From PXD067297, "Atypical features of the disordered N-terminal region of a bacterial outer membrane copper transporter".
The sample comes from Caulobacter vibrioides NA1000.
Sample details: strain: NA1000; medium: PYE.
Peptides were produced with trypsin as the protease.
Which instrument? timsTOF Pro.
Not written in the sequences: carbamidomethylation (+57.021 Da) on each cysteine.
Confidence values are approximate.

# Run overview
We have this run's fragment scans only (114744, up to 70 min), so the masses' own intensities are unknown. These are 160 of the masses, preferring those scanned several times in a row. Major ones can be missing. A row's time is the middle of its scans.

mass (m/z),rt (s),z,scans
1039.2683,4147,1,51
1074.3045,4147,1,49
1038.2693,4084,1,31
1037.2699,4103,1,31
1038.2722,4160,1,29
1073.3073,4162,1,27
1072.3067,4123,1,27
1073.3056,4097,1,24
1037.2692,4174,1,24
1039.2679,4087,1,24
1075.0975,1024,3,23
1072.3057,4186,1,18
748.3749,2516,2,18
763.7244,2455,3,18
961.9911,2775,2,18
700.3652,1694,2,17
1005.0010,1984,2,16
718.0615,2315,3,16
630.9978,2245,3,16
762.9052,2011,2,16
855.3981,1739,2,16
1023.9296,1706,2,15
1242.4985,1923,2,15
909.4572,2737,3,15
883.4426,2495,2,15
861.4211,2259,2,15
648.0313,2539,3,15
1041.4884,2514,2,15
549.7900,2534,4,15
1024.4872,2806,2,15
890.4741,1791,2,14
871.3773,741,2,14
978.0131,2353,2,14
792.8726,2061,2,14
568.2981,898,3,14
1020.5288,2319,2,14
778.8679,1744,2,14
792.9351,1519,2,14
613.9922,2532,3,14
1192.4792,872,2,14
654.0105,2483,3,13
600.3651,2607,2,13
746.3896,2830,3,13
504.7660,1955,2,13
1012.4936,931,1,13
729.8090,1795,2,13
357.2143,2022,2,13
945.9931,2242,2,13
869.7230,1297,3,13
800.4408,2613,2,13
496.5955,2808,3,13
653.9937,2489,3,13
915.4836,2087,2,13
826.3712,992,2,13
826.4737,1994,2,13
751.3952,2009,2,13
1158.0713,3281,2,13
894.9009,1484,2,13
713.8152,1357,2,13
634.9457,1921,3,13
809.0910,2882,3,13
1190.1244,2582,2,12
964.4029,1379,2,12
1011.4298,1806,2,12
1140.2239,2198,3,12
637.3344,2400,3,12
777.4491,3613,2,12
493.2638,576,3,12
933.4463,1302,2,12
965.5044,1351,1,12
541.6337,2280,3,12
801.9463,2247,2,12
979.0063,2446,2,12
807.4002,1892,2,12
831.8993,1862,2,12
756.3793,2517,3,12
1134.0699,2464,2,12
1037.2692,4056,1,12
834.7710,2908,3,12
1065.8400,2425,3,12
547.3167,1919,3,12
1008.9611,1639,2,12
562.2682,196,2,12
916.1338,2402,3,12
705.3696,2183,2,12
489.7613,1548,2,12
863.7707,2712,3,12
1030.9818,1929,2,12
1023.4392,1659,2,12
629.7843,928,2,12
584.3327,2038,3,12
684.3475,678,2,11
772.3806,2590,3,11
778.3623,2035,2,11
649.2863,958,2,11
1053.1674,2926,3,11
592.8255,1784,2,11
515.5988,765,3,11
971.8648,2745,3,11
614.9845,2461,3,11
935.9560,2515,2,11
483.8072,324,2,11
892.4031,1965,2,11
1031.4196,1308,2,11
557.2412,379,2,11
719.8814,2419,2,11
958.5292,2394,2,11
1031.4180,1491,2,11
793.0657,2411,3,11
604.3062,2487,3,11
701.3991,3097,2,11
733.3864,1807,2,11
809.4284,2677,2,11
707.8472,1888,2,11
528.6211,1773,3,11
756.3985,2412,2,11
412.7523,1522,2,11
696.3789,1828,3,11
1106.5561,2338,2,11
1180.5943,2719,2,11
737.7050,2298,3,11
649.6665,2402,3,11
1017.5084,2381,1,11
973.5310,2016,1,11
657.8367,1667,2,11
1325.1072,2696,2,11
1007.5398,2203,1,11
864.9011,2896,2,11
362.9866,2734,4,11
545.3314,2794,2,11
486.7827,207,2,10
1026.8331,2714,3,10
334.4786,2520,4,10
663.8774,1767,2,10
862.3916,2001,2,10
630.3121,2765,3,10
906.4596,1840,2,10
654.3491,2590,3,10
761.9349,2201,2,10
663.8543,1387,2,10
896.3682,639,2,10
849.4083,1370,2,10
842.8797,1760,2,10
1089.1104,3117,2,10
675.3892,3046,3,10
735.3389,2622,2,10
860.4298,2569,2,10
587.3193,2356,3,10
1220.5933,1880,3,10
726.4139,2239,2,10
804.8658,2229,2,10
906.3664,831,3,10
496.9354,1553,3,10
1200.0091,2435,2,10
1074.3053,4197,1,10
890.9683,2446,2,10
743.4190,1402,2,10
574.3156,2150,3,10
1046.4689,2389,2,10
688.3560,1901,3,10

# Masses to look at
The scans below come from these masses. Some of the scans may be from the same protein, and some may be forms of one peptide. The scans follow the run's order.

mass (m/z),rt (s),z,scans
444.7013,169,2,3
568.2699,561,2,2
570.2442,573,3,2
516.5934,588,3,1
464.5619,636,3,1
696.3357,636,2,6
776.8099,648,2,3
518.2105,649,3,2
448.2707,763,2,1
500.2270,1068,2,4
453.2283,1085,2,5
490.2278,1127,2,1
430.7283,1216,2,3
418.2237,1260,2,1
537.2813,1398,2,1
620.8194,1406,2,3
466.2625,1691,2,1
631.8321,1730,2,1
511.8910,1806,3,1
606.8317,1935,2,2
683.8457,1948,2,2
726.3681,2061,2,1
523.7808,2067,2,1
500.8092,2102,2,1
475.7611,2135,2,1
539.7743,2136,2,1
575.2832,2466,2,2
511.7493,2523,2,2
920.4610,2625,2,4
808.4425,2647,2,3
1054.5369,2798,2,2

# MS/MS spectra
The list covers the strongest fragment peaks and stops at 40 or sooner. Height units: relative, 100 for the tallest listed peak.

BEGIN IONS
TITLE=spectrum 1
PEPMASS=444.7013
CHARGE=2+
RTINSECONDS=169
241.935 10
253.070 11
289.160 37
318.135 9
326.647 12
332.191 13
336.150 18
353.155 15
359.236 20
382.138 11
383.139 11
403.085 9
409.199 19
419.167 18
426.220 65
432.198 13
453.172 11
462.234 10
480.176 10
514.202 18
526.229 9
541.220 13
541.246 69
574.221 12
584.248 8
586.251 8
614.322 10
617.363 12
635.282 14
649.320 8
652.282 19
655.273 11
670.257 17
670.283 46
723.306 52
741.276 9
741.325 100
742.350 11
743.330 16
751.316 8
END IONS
Fragment annotation: y2 = 289.160, y5-H2O++ = 326.647, y3-NH3 = 409.199, y3 = 426.220, internal AEDH = 453.172, y4 = 541.246, y5-H2O = 652.282, y5 = 670.283, y6-H2O = 723.306, y6 = 741.325
Suggested sequence: FAEDHNR
Confidence in the match: confident, 99%

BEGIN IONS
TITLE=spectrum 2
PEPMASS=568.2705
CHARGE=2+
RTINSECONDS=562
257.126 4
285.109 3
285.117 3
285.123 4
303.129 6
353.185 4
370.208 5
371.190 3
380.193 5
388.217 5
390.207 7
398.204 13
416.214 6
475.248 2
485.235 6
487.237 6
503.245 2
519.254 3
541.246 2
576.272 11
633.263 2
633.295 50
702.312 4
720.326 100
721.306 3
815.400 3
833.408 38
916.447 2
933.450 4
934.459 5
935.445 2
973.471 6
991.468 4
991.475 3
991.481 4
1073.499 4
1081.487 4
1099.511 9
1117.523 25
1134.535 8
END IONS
Fragment annotation: b4-H2O = 285.117, b4 = 303.129, a5 = 388.217, y3 = 390.207, b5-H2O = 398.204, b5 = 416.214, a6 = 475.248, b6-H2O = 485.235, y10-H2O++ = 487.237, b6 = 503.245, y4 = 519.254, y5 = 576.272, y6 = 633.295, y7-H2O = 702.312, y7 = 720.326, y8-H2O = 815.400, y8 = 833.408, y9-H2O = 916.447, y9 = 934.459, y10-H2O = 973.471, y10 = 991.481
Suggested sequence: GSGTLSGGESQR
Confidence in the match: confident, 99%

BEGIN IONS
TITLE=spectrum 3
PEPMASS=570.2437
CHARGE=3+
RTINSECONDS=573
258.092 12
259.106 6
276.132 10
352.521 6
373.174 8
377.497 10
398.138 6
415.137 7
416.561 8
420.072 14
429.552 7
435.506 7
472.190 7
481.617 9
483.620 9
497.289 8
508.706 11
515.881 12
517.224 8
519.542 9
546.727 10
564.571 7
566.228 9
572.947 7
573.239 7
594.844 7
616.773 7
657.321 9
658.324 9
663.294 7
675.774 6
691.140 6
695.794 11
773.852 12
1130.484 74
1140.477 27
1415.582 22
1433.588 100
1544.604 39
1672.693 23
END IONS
Fragment annotation: internal PC = 258.092, b2-NH3 = 259.106, b2 = 276.132, y4 = 497.289, y8-NH3++ = 508.706, y8++ = 517.224, prec-NH3+++ = 564.571, y5 = 657.321, y9 = 1130.484, y12-H2O = 1415.582, y12 = 1433.588, y13-NH3 = 1544.604
Suggested sequence: FQSDTPCESCHGKR
Confidence in the match: fairly confident, 90%

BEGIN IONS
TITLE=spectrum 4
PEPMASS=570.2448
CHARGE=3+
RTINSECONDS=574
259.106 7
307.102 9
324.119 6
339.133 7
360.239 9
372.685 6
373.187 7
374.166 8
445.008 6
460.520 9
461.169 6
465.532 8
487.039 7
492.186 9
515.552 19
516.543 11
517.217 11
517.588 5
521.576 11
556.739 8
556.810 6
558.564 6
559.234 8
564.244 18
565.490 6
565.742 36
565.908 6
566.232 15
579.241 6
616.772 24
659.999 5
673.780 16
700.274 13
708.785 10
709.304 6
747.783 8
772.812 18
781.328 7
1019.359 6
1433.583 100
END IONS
Fragment annotation: b2-NH3 = 259.106, y3 = 360.239, y6++ = 372.685, b4-NH3 = 461.169, y8++ = 517.217, y9-H2O++ = 556.739, prec-H2O+++ = 564.244, y9++ = 565.742, b5 = 579.241, y11++ = 673.780, y12-NH3++ = 708.785, y13-NH3++ = 772.812, y13++ = 781.328, y12 = 1433.583
Suggested sequence: FQSDTPCESCHGKR
Confidence in the match: confident, 99%

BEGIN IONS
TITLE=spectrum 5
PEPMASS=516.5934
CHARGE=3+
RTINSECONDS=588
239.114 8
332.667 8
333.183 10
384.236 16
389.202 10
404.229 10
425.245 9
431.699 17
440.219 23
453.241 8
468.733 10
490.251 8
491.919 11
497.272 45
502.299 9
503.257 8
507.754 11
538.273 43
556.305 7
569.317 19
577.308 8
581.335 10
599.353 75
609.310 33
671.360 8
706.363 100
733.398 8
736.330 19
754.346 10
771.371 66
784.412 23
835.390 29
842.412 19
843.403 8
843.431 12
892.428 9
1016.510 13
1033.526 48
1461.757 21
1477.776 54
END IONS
Fragment annotation: b3 = 384.236, y7++ = 389.202, y4 = 538.273, b5 = 569.317, y5 = 609.310, y6 = 706.363, b7-NH3 = 754.346, b7 = 771.371, b8 = 842.412, y8 = 892.428
Suggested sequence: RLNNASDAPAPHER
Confidence in the match: confident, 99%

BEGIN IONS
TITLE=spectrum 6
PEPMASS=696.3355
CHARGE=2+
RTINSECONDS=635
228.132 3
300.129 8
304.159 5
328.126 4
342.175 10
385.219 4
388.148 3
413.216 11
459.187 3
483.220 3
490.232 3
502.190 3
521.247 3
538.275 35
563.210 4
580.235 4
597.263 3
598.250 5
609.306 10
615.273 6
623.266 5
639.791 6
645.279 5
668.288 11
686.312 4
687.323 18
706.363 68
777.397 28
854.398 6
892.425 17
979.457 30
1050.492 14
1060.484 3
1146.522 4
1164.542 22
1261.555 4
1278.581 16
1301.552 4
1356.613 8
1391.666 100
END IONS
Relative to scan 5, this peptide measures about 156.10 Da lighter. The peaks in common include that scan's y4, y5, y6 and y8. Shifted by that mass: that scan's b3 to 228.132 (b2 here), b5 to 413.216 (b4 here), b7 to 615.273 (b6 here), b8 to 686.312 (b7 here).
Fragment annotation: b2 = 228.132, internal NNA = 300.129, y2 = 304.159, b3 = 342.175, a4 = 385.219, internal NASD = 388.148, b4 = 413.216, b5-NH3 = 483.220, y9++ = 490.232, y4-NH3 = 521.247, y4 = 538.275, b6-H2O = 597.263, b6-NH3 = 598.250, y5 = 609.306, b6 = 615.273, y12++ = 639.791, b7-H2O = 668.288, b7 = 686.312, prec-H2O++ = 687.323, y6 = 706.363, y7 = 777.397, b9 = 854.398, y8 = 892.425, y9 = 979.457, y10 = 1050.492, y11-H2O = 1146.522, y11 = 1164.542, y12-NH3 = 1261.555, y12 = 1278.581, prec = 1391.666
Suggested sequence: LNNASDAPAPHER
Confidence in the match: confident, 99%

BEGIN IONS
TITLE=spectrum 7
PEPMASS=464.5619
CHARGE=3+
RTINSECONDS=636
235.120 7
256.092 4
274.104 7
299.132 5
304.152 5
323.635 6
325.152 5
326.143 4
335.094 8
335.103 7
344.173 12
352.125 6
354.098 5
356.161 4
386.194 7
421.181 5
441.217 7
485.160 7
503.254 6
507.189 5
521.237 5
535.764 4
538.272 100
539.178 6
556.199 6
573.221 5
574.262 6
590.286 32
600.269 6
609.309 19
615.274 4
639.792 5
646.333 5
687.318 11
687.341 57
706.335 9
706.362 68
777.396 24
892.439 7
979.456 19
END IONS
The same neutral mass as scan 6, at another charge and at about the same time. The peaks in common include that scan's b6, y4, y5, y6, y7, y9 and y12++.
Fragment annotation: internal PH = 235.120, internal ASD-H2O = 256.092, internal ASD = 274.104, b3-NH3 = 325.152, y3 = 441.217, y4 = 538.272, y11-NH3++ = 574.262, b12-H2O++ = 600.269, y5 = 609.309, b6 = 615.274, y12++ = 639.792, y6 = 706.362, y7 = 777.396, y9 = 979.456
Suggested sequence: LNNASDAPAPHER
Confidence in the match: confident, 99%

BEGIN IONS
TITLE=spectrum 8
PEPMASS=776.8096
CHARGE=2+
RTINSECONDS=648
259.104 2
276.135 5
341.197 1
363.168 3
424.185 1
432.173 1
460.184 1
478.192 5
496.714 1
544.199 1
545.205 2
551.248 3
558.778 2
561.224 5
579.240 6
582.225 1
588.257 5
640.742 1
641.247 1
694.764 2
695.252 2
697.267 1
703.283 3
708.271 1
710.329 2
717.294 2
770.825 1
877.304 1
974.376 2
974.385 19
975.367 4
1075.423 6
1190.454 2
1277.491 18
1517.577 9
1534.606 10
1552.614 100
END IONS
Relative to scan 3, the neutral mass is about 156.10 Da lighter. Shared peaks include that scan's b2. Shifted by that mass: that scan's y9 to 974.385 (y8 here), y12 to 1277.491 (y11 here).
Fragment annotation: b2-NH3 = 259.104, b2 = 276.135, y3 = 341.197, b3 = 363.168, internal QSDT = 432.173, b4-H2O = 460.184, b4 = 478.192, a5 = 551.248, b5-H2O = 561.224, b5 = 579.240, y5 = 588.257, b12-H2O++ = 694.764, b12-NH3++ = 695.252, y12++ = 703.283, y6 = 717.294, y8 = 974.385, y9 = 1075.423, y10 = 1190.454, y11 = 1277.491, prec = 1552.614
Suggested sequence: FQSDTPCESCHGK
Confidence in the match: confident, 99%

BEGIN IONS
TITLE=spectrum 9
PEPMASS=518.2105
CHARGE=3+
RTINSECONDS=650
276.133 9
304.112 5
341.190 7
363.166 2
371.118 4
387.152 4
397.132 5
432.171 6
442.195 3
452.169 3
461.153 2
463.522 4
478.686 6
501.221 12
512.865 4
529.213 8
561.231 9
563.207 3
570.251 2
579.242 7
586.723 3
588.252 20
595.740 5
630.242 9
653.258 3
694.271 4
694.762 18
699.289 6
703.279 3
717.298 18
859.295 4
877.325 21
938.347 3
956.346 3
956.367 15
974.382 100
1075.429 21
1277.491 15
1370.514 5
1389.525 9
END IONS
Same neutral mass as scan 8, in a different charge state and at about the same time. Shared peaks include scan 8's b5, y3, y5, y6, y8, y9, y11 and y12++.
Fragment annotation: b2 = 276.133, internal SDT = 304.112, y3 = 341.190, b3 = 363.166, internal QSDT = 432.171, y8-H2O++ = 478.686, y4 = 501.221, y9-H2O++ = 529.213, b5-H2O = 561.231, y5-H2O = 570.251, b5 = 579.242, y10-H2O++ = 586.723, y5 = 588.252, y10++ = 595.740, y11-H2O++ = 630.242, y12-H2O++ = 694.271, b12-H2O++ = 694.762, y6-H2O = 699.289, y12++ = 703.279, y6 = 717.298, y7 = 877.325, y8-H2O = 956.367, y8 = 974.382, y9 = 1075.429, y11 = 1277.491
Suggested sequence: FQSDTPCESCHGK
Confidence in the match: confident, 99%

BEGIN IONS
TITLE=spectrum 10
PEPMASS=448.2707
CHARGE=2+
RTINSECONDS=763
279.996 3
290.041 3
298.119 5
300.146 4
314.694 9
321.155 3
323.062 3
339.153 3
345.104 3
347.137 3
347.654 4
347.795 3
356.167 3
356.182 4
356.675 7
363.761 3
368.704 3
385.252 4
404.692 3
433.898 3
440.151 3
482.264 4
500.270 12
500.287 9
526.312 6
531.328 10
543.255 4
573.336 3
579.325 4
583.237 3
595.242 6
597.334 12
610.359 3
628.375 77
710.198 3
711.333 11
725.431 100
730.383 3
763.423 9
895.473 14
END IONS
Fragment annotation: y5++ = 314.694, y4 = 531.328, internal PPIRD = 579.325, y5-H2O = 610.359, y5 = 628.375, y6 = 725.431
Suggested sequence: AVPPIRDK
Confidence in the match: fairly confident, 90%

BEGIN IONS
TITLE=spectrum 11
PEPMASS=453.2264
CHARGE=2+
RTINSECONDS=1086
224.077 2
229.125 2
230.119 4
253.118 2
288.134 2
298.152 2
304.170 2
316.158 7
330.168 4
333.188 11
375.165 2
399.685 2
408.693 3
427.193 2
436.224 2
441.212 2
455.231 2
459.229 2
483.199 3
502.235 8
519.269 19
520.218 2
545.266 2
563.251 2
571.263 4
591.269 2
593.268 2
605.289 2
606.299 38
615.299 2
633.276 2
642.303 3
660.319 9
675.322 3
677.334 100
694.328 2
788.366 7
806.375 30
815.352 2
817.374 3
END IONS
Fragment annotation: internal WT = 288.134, y3-NH3 = 316.158, y6-H2O++ = 330.168, y3 = 333.188, internal SWT = 375.165, y4-NH3 = 502.235, y4 = 519.269, y5 = 606.299, y6-NH3 = 660.319, y6 = 677.334, y7-H2O = 788.366, y7 = 806.375
Suggested sequence: VEASWTGR
Confidence in the match: confident, 99%

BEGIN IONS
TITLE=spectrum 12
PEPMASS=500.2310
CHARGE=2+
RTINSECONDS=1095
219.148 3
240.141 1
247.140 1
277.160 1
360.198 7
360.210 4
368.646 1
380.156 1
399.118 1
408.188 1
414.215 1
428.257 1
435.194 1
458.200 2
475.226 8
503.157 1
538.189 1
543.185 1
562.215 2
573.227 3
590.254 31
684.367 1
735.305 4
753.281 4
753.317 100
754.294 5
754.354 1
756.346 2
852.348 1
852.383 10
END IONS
Fragment annotation: a2 = 219.148, b2 = 247.140, y3 = 360.198, y6-NH3++ = 368.646, y4-NH3 = 458.200, y4 = 475.226, y5-NH3 = 573.227, y5 = 590.254, y6-H2O = 735.305, y6 = 753.317, b6 = 754.294, y7 = 852.383
Suggested sequence: FVYDDNAR
Confidence in the match: confident, 99%

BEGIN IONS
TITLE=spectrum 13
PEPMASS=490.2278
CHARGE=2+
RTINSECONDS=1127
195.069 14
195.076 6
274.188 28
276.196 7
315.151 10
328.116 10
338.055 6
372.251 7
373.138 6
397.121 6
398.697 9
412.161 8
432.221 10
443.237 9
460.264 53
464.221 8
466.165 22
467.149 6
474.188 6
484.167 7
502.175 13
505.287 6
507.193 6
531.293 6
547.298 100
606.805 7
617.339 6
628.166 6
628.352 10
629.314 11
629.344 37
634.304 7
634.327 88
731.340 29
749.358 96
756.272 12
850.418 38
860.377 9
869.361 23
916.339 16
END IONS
Fragment annotation: y2 = 274.188, b3-H2O = 328.116, y3-NH3 = 443.237, y3 = 460.264, b5-H2O = 502.175, y4 = 547.298, y5 = 634.327, y6-H2O = 731.340, y6 = 749.358, y7 = 850.418
Suggested sequence: ETDSSWVR
Confidence in the match: confident, 99%

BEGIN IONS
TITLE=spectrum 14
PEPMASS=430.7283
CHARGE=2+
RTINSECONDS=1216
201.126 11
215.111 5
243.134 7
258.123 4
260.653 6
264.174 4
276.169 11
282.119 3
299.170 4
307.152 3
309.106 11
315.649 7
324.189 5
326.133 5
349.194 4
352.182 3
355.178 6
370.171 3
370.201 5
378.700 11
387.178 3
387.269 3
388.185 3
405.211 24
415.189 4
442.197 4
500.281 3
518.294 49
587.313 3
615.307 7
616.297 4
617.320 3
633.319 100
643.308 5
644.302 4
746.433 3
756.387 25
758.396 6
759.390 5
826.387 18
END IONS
Fragment annotation: internal IE = 243.134, y2 = 276.169, b3-NH3 = 326.133, y3-NH3 = 388.185, y3 = 405.211, y4-H2O = 500.281, y4 = 518.294, y5-H2O = 615.307, y5-NH3 = 616.297, y5 = 633.319
Suggested sequence: NLDIETR
Confidence in the match: confident, 99%

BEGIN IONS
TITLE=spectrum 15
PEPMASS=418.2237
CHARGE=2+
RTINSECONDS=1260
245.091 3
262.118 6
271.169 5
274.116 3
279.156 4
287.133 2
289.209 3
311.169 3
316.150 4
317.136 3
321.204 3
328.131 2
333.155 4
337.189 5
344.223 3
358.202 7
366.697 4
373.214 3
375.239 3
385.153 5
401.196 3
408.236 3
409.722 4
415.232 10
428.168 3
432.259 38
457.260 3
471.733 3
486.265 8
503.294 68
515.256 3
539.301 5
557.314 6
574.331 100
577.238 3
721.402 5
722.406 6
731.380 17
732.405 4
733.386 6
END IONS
Fragment annotation: b2-NH3 = 245.091, b2 = 262.118, y6-NH3++ = 279.156, internal AAGS = 287.133, b3 = 333.155, y3-NH3 = 358.202, y3 = 375.239, y4-NH3 = 415.232, y4 = 432.259, y5-NH3 = 486.265, y5 = 503.294, y6-NH3 = 557.314, y6 = 574.331, y7 = 721.402
Suggested sequence: NFAAGSLR
Confidence in the match: confident, 99%

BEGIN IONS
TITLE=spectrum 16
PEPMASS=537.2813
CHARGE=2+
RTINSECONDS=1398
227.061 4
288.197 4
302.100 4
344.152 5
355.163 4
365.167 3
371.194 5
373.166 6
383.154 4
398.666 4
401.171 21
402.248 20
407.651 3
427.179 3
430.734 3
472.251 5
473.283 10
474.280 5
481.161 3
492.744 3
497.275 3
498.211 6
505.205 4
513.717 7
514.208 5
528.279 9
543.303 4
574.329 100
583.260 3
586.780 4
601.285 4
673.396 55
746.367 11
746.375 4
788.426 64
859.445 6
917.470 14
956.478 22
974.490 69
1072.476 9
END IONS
Fragment annotation: y2 = 288.197, internal GED = 302.100, b4-H2O = 383.154, b4 = 401.171, y3 = 402.248, y4 = 473.283, prec-H2O++ = 528.279, y5 = 574.329, b6 = 601.285, y6 = 673.396, y7 = 788.426, y8 = 917.470, y9-H2O = 956.478, y9 = 974.490
Suggested sequence: VGEDVTANLR
Confidence in the match: confident, 99%

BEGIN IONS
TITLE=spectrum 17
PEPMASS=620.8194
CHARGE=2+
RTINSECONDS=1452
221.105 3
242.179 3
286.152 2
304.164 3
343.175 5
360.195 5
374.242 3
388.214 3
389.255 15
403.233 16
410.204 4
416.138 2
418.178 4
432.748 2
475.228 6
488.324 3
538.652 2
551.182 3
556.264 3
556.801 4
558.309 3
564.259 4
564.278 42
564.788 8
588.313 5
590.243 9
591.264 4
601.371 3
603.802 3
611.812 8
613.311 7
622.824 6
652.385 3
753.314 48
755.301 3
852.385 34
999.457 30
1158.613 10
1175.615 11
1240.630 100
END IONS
Relative to scan 12, this peptide measures about 241.18 Da heavier. The peaks in common include that scan's y3, y4, y5, y6 and y7. Shifted by that mass: scan 12's b2 to 488.324 (b4 here).
Fragment annotation: y3-NH3 = 343.175, y3 = 360.195, b3 = 389.255, internal FVY = 410.204, y7-NH3++ = 418.178, y4 = 475.228, b4 = 488.324, y9++ = 564.278, y5 = 590.243, prec-H2O++ = 611.812, y6 = 753.314, y7 = 852.385, y8 = 999.457, prec = 1240.630
Suggested sequence: IKFVYDDNAR
Confidence in the match: confident, 99%

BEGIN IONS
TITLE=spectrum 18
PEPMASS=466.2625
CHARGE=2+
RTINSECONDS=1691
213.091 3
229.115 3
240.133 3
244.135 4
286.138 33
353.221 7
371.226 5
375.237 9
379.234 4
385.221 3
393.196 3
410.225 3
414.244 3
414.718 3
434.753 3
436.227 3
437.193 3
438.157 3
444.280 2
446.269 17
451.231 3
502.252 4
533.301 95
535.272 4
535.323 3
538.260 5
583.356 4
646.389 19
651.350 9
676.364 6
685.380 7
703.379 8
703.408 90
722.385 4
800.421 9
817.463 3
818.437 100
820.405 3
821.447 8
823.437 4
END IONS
Fragment annotation: b2 = 229.115, b3 = 286.138, y3 = 375.237, y4 = 446.269, y5 = 533.301, y6 = 646.389, y7 = 703.408, y8-H2O = 800.421, y8 = 818.437
Suggested sequence: IDGLSASLR
Confidence in the match: confident, 99%

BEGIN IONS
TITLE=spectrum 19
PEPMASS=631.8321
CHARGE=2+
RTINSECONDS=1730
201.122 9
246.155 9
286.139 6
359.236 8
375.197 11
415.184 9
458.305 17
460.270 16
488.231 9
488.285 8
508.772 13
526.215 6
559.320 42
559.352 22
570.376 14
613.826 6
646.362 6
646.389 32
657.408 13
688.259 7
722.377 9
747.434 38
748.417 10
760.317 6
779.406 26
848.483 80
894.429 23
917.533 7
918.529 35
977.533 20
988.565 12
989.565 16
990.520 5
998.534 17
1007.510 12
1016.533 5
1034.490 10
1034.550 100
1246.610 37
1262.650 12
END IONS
Fragment annotation: a2 = 201.122, y2 = 246.155, b3 = 286.139, y3 = 359.236, b4 = 415.184, y4 = 458.305, y10-H2O++ = 508.772, y5 = 559.352, y6 = 646.389, y7 = 747.434, y8 = 848.483, y9 = 977.533, y10-H2O = 1016.533, y10 = 1034.550, prec = 1262.650
Suggested sequence: DIGETTSTVLAR
Confidence in the match: confident, 99%

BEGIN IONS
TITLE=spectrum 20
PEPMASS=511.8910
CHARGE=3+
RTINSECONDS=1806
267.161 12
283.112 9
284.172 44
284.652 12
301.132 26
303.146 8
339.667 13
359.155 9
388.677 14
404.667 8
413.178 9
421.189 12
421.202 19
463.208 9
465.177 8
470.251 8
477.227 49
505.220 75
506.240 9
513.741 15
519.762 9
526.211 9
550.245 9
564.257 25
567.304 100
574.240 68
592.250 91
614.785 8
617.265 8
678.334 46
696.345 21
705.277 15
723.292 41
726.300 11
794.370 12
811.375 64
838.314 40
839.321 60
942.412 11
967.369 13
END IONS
Fragment annotation: y2 = 284.172, b2 = 301.132, y5-H2O++ = 339.667, y3 = 470.251, a4 = 477.227, b4 = 505.220, internal EPWH = 550.245, a5 = 564.257, y4 = 567.304, b5-H2O = 574.240, b5 = 592.250, y10++ = 617.265, y5-H2O = 678.334, y5 = 696.345, b6-H2O = 705.277, b6 = 723.292, y6 = 811.375, b7 = 838.314, y7 = 942.412, b8 = 967.369
Suggested sequence: HYGFSMDEPWHK
Confidence in the match: confident, 99%

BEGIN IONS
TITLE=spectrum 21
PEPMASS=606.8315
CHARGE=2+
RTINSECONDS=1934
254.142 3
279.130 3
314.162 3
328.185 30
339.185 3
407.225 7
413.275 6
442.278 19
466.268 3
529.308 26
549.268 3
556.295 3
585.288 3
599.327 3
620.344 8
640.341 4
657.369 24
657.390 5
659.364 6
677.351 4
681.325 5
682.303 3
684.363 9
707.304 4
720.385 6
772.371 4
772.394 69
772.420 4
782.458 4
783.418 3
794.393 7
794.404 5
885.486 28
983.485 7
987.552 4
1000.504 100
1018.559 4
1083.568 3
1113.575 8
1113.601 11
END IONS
Fragment annotation: b3 = 328.185, y4 = 442.278, y5 = 529.308, b5 = 556.295, y6-NH3 = 640.341, y6 = 657.369, b6 = 684.363, y7 = 772.394, y8 = 885.486, y9-NH3 = 983.485, y9 = 1000.504, y10 = 1113.601
Suggested sequence: VIDIDQSPIGR
Confidence in the match: confident, 99%

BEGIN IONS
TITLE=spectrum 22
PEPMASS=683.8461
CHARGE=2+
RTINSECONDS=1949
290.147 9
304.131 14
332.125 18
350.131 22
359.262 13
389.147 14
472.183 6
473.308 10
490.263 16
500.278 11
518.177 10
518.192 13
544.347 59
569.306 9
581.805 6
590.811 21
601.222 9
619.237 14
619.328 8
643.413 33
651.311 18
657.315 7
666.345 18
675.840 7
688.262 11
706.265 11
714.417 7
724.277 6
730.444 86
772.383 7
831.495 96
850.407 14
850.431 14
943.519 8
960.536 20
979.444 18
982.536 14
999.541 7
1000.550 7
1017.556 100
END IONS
Fragment annotation: b3-H2O = 332.125, b3 = 350.131, y3 = 359.262, b4-H2O = 389.147, y4 = 473.308, y10-H2O++ = 500.278, b5-H2O = 518.192, y5 = 544.347, y11-H2O++ = 581.805, y11++ = 590.811, b6-H2O = 619.237, y12++ = 619.328, y6 = 643.413, b7-H2O = 706.265, b7 = 724.277, y7 = 730.444, y8 = 831.495, y9-NH3 = 943.519, y9 = 960.536, y10-H2O = 999.541, y10-H2O 13C = 1000.550, y10 = 1017.556
Suggested sequence: EGYGETSVANLVK
Confidence in the match: confident, 99%
Likely co-fragmented peptide: AAFVEAQSELM[Oxidation]R, 2+, precursor 684.34. Ions: b3 = 290.147, y5 = 651.311, y7 = 850.407, y8 = 979.444

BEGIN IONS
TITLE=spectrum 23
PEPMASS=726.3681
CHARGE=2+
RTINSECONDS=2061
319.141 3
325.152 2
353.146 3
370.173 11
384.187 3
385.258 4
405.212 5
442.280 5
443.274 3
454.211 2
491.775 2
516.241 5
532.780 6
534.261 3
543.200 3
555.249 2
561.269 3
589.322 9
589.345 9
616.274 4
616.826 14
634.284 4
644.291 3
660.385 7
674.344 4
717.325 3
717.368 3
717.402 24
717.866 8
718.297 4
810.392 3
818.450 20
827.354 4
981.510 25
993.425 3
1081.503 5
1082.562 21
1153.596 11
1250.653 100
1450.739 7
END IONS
Fragment annotation: b4-NH3 = 353.146, b4 = 370.173, internal NPAT = 384.187, y3 = 385.258, y4 = 442.280, y10-H2O++ = 532.780, y5 = 589.345, b6-H2O = 616.274, y12-H2O++ = 616.826, b6 = 634.284, y6 = 660.385, y13-NH3++ = 674.344, b7-H2O = 717.325, prec-H2O++ = 717.368, y7 = 717.402, prec-NH3++ = 717.866, b7-NH3 = 718.297, y8 = 818.450, y9 = 981.510, b10-NH3 = 993.425, y10 = 1082.562, y11 = 1153.596, y12 = 1250.653
Suggested sequence: SNPATYTGAFGPIR
Confidence in the match: confident, 99%

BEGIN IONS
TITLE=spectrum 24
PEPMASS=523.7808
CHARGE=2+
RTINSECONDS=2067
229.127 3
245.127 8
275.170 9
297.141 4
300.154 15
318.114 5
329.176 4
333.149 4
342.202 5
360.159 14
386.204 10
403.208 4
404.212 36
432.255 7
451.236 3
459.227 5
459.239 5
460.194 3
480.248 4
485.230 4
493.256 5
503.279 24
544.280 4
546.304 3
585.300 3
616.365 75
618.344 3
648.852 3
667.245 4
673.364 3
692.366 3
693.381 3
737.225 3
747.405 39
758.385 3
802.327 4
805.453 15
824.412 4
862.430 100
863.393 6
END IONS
Fragment annotation: y3 = 275.170, b3 = 300.154, internal LVE = 342.202, internal LDM = 360.159, y4-H2O = 386.204, y4 = 404.212, internal DMLV = 459.227, y5 = 503.279, b5 = 544.280, y6 = 616.365, y7 = 747.405, y8 = 862.430
Suggested sequence: ALDMLVEAGK
Confidence in the match: confident, 99%

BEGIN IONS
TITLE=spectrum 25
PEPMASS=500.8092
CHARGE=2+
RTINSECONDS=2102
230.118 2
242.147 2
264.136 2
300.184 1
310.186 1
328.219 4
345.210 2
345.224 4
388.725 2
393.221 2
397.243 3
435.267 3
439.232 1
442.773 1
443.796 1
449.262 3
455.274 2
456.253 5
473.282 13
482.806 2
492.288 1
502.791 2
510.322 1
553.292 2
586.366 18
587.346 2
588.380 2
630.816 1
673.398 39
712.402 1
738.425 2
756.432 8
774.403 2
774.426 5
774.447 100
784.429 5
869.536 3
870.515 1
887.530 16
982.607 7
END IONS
Fragment annotation: internal LQ = 242.147, b3 = 328.219, y3 = 345.224, b4-H2O = 397.243, y8-H2O++ = 435.267, y4-H2O = 455.274, y4-NH3 = 456.253, y4 = 473.282, y5 = 586.366, y6 = 673.398, y7-H2O = 756.432, y7 = 774.447, y8 = 887.530
Suggested sequence: LLTSLQGLR
Confidence in the match: confident, 99%

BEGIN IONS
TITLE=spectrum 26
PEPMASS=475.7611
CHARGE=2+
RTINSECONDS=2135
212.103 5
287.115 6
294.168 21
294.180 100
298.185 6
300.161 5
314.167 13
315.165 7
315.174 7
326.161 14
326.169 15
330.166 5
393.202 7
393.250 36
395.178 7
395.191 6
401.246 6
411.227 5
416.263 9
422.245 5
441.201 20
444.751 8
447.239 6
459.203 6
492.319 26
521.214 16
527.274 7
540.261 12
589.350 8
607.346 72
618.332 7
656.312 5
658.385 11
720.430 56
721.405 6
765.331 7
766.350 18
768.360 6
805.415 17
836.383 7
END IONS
Fragment annotation: y2 = 294.180, b3-H2O = 326.169, internal TLD = 330.166, y3 = 393.250, b4-H2O = 441.201, y4 = 492.319, b5-H2O = 540.261, y5 = 607.346, y6 = 720.430
Suggested sequence: ETLDVVFK
Confidence in the match: confident, 99%

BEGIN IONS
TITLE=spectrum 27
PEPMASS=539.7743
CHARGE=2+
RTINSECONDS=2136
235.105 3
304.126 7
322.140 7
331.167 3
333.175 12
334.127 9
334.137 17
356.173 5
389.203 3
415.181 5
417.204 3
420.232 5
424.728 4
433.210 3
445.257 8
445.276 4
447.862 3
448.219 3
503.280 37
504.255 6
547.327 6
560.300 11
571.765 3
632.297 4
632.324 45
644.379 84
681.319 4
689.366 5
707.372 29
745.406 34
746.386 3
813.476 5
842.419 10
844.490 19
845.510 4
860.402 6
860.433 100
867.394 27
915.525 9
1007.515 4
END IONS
Fragment annotation: y3 = 333.175, b3 = 334.137, internal DIEG = 415.181, y5 = 503.280, y9++ = 504.255, y6 = 632.324, y7 = 745.406, y8-H2O = 842.419, y8 = 860.433
Suggested sequence: AFDIEGLGEK
Confidence in the match: confident, 99%

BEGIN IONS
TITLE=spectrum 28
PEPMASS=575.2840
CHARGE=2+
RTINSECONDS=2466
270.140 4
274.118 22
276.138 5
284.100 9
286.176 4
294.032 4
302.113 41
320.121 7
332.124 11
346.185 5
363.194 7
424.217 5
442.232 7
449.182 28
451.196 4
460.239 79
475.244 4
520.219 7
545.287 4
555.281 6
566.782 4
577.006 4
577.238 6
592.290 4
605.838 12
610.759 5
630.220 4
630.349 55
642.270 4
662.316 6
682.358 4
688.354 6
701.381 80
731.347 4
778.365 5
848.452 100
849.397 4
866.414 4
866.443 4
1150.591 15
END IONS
Fragment annotation: a2 = 274.118, b2-H2O = 284.100, b2 = 302.113, y4-H2O = 442.232, b3 = 449.182, y4 = 460.239, b4 = 520.219, b5 = 577.238, y6 = 630.349, y7 = 701.381, y8 = 848.452
Suggested sequence: DWFAGLPESK
Confidence in the match: confident, 99%

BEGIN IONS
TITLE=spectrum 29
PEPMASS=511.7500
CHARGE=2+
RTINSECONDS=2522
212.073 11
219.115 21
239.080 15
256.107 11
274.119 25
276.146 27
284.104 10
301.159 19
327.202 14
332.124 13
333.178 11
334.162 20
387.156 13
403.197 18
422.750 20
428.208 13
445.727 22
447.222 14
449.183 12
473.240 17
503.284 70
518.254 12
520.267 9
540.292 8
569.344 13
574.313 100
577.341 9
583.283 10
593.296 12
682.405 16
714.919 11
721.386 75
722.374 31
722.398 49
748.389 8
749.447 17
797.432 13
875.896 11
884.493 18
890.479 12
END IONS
Fragment annotation: a2 = 274.119, b2-H2O = 284.104, y3 = 333.178, y8-NH3++ = 445.727, b3 = 449.183, y5 = 503.284, y7 = 721.386
Suggested sequence: DWFAGLEGK
Confidence in the match: confident, 99%

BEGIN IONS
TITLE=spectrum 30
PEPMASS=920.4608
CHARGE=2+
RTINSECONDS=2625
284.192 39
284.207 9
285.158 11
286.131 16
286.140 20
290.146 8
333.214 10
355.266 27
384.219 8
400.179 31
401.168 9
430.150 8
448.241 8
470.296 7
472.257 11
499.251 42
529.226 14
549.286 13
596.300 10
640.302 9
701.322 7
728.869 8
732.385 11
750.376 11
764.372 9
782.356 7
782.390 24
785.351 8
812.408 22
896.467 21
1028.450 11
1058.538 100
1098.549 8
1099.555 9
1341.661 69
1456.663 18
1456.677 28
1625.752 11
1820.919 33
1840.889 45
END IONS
Fragment annotation: internal VAD = 286.140, b5 = 384.219, b6 = 499.251, b7 = 596.300, y6 = 732.385, y13++ = 764.372, b8 = 782.390, y9 = 1058.538, y11 = 1341.661, y12 = 1456.677
Suggested sequence: GGVVADPWPQTDDLELK
Confidence in the match: fairly confident, 90%
Likely co-fragmented peptide: VIAVDDQAMFTVTDSVK, 2+, precursor 919.96. Ions: y3 = 333.214, y4 = 448.241, y5 = 549.286, y8 = 896.467, y10 = 1098.549, y13 = 1456.663

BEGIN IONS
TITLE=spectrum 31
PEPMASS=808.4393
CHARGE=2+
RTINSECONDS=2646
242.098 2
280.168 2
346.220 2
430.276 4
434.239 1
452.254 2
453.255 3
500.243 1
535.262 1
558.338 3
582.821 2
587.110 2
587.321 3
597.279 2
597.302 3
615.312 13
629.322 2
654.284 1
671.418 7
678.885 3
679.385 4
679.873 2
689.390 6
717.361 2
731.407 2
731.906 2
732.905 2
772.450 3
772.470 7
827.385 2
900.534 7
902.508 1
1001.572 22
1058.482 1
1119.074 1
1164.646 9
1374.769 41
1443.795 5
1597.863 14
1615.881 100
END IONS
Fragment annotation: y4 = 430.276, b5-H2O = 434.239, b5 = 452.254, y5 = 558.338, y10++ = 582.821, a6 = 587.321, b6-H2O = 597.302, b6 = 615.312, y6 = 671.418, y12-H2O++ = 678.885, y12-NH3++ = 679.385, y13++ = 731.407, y13++ 13C = 731.906, y7 = 772.470, b8-NH3 = 827.385, y8 = 900.534, y9 = 1001.572, y10 = 1164.646, y12 = 1374.769, y13-H2O = 1443.795, prec = 1615.881
Suggested sequence: GPSPLYTQTLQALAR
Confidence in the match: confident, 99%

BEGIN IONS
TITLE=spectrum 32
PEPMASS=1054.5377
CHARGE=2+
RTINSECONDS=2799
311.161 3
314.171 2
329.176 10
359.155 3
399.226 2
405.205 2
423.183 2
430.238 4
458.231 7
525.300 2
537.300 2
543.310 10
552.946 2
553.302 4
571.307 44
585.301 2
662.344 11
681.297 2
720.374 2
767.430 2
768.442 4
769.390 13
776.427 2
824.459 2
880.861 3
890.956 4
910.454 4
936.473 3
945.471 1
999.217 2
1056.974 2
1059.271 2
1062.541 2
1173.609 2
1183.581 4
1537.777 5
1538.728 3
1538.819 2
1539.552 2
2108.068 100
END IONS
Fragment annotation: internal AEI = 314.171, b4 = 329.176, y5 = 405.205, b5 = 458.231, a6 = 543.310, b6-H2O = 553.302, b6 = 571.307, y8 = 662.344, b8 = 767.430, y16++ = 769.390, b9 = 824.459, b12 = 1173.609, y12 = 1183.581, y16 = 1537.777, prec = 2108.068
Suggested sequence: GVTAEIPVGTFTCITGVSGGGK
Confidence in the match: fairly confident, 90%

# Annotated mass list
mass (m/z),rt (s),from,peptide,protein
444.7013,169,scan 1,FAEDHNR,ligA
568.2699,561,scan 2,GSGTLSGGESQR,uvrA
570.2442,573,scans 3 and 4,FQSDTPCESCHGKR,uvrA
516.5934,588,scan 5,RLNNASDAPAPHER,uvrA
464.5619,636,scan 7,LNNASDAPAPHER,uvrA
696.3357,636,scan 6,LNNASDAPAPHER,uvrA
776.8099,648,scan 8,FQSDTPCESCHGK,uvrA
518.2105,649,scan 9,FQSDTPCESCHGK,uvrA
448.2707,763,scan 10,AVPPIRDK,uvrA
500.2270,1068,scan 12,FVYDDNAR,uvrA
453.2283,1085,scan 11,VEASWTGR,uvrA
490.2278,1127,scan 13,ETDSSWVR,uvrA
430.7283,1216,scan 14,NLDIETR,ligA
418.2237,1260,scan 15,NFAAGSLR,ligA
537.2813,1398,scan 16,VGEDVTANLR,ligA
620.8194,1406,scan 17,IKFVYDDNAR,uvrA
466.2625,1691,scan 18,IDGLSASLR,ligA
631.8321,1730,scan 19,DIGETTSTVLAR,ligA
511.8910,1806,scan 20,HYGFSMDEPWHK,uvrA
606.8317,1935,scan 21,VIDIDQSPIGR,uvrA
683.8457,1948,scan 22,EGYGETSVANLVK,ligA
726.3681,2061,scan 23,SNPATYTGAFGPIR,uvrA
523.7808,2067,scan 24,ALDMLVEAGK,ligA
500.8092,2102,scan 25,LLTSLQGLR,uvrA
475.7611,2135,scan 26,ETLDVVFK,uvrA
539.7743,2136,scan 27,AFDIEGLGEK,ligA
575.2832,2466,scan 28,DWFAGLPESK,uvrA
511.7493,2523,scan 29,DWFAGLEGK,uvrA
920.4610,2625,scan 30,GGVVADPWPQTDDLELK,ligA
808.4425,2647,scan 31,GPSPLYTQTLQALAR,uvrA
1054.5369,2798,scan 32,GVTAEIPVGTFTCITGVSGGGK,uvrA

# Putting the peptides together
- Scans 1, 14, 15, 16, 18, 19, 22, 24, 27 and 30: 10 peptides of DNA ligase (ligA, B8H5Y7). These scans cover residues 52-58, 128-136, 153-162, 213-220, 467-476, 510-522, 543-554, 591-617 and 680-686 of its 783 residues.
- Scans 2, 3, 4, 5, 6, 7, 8, 9, 10, 11, 12, 13, 17, 20, 21, 23, 25, 26, 28, 29, 31 and 32: 19 peptides of UvrABC system protein A (uvrA, A0A0H3CB72). These scans cover residues 321-347, 365-374, 395-402, 408-421, 449-457, 493-504, 537-545, 635-656, 671-684, 694-704, 708-731, 783-790, 811-818 and 936-943 of its 968 residues.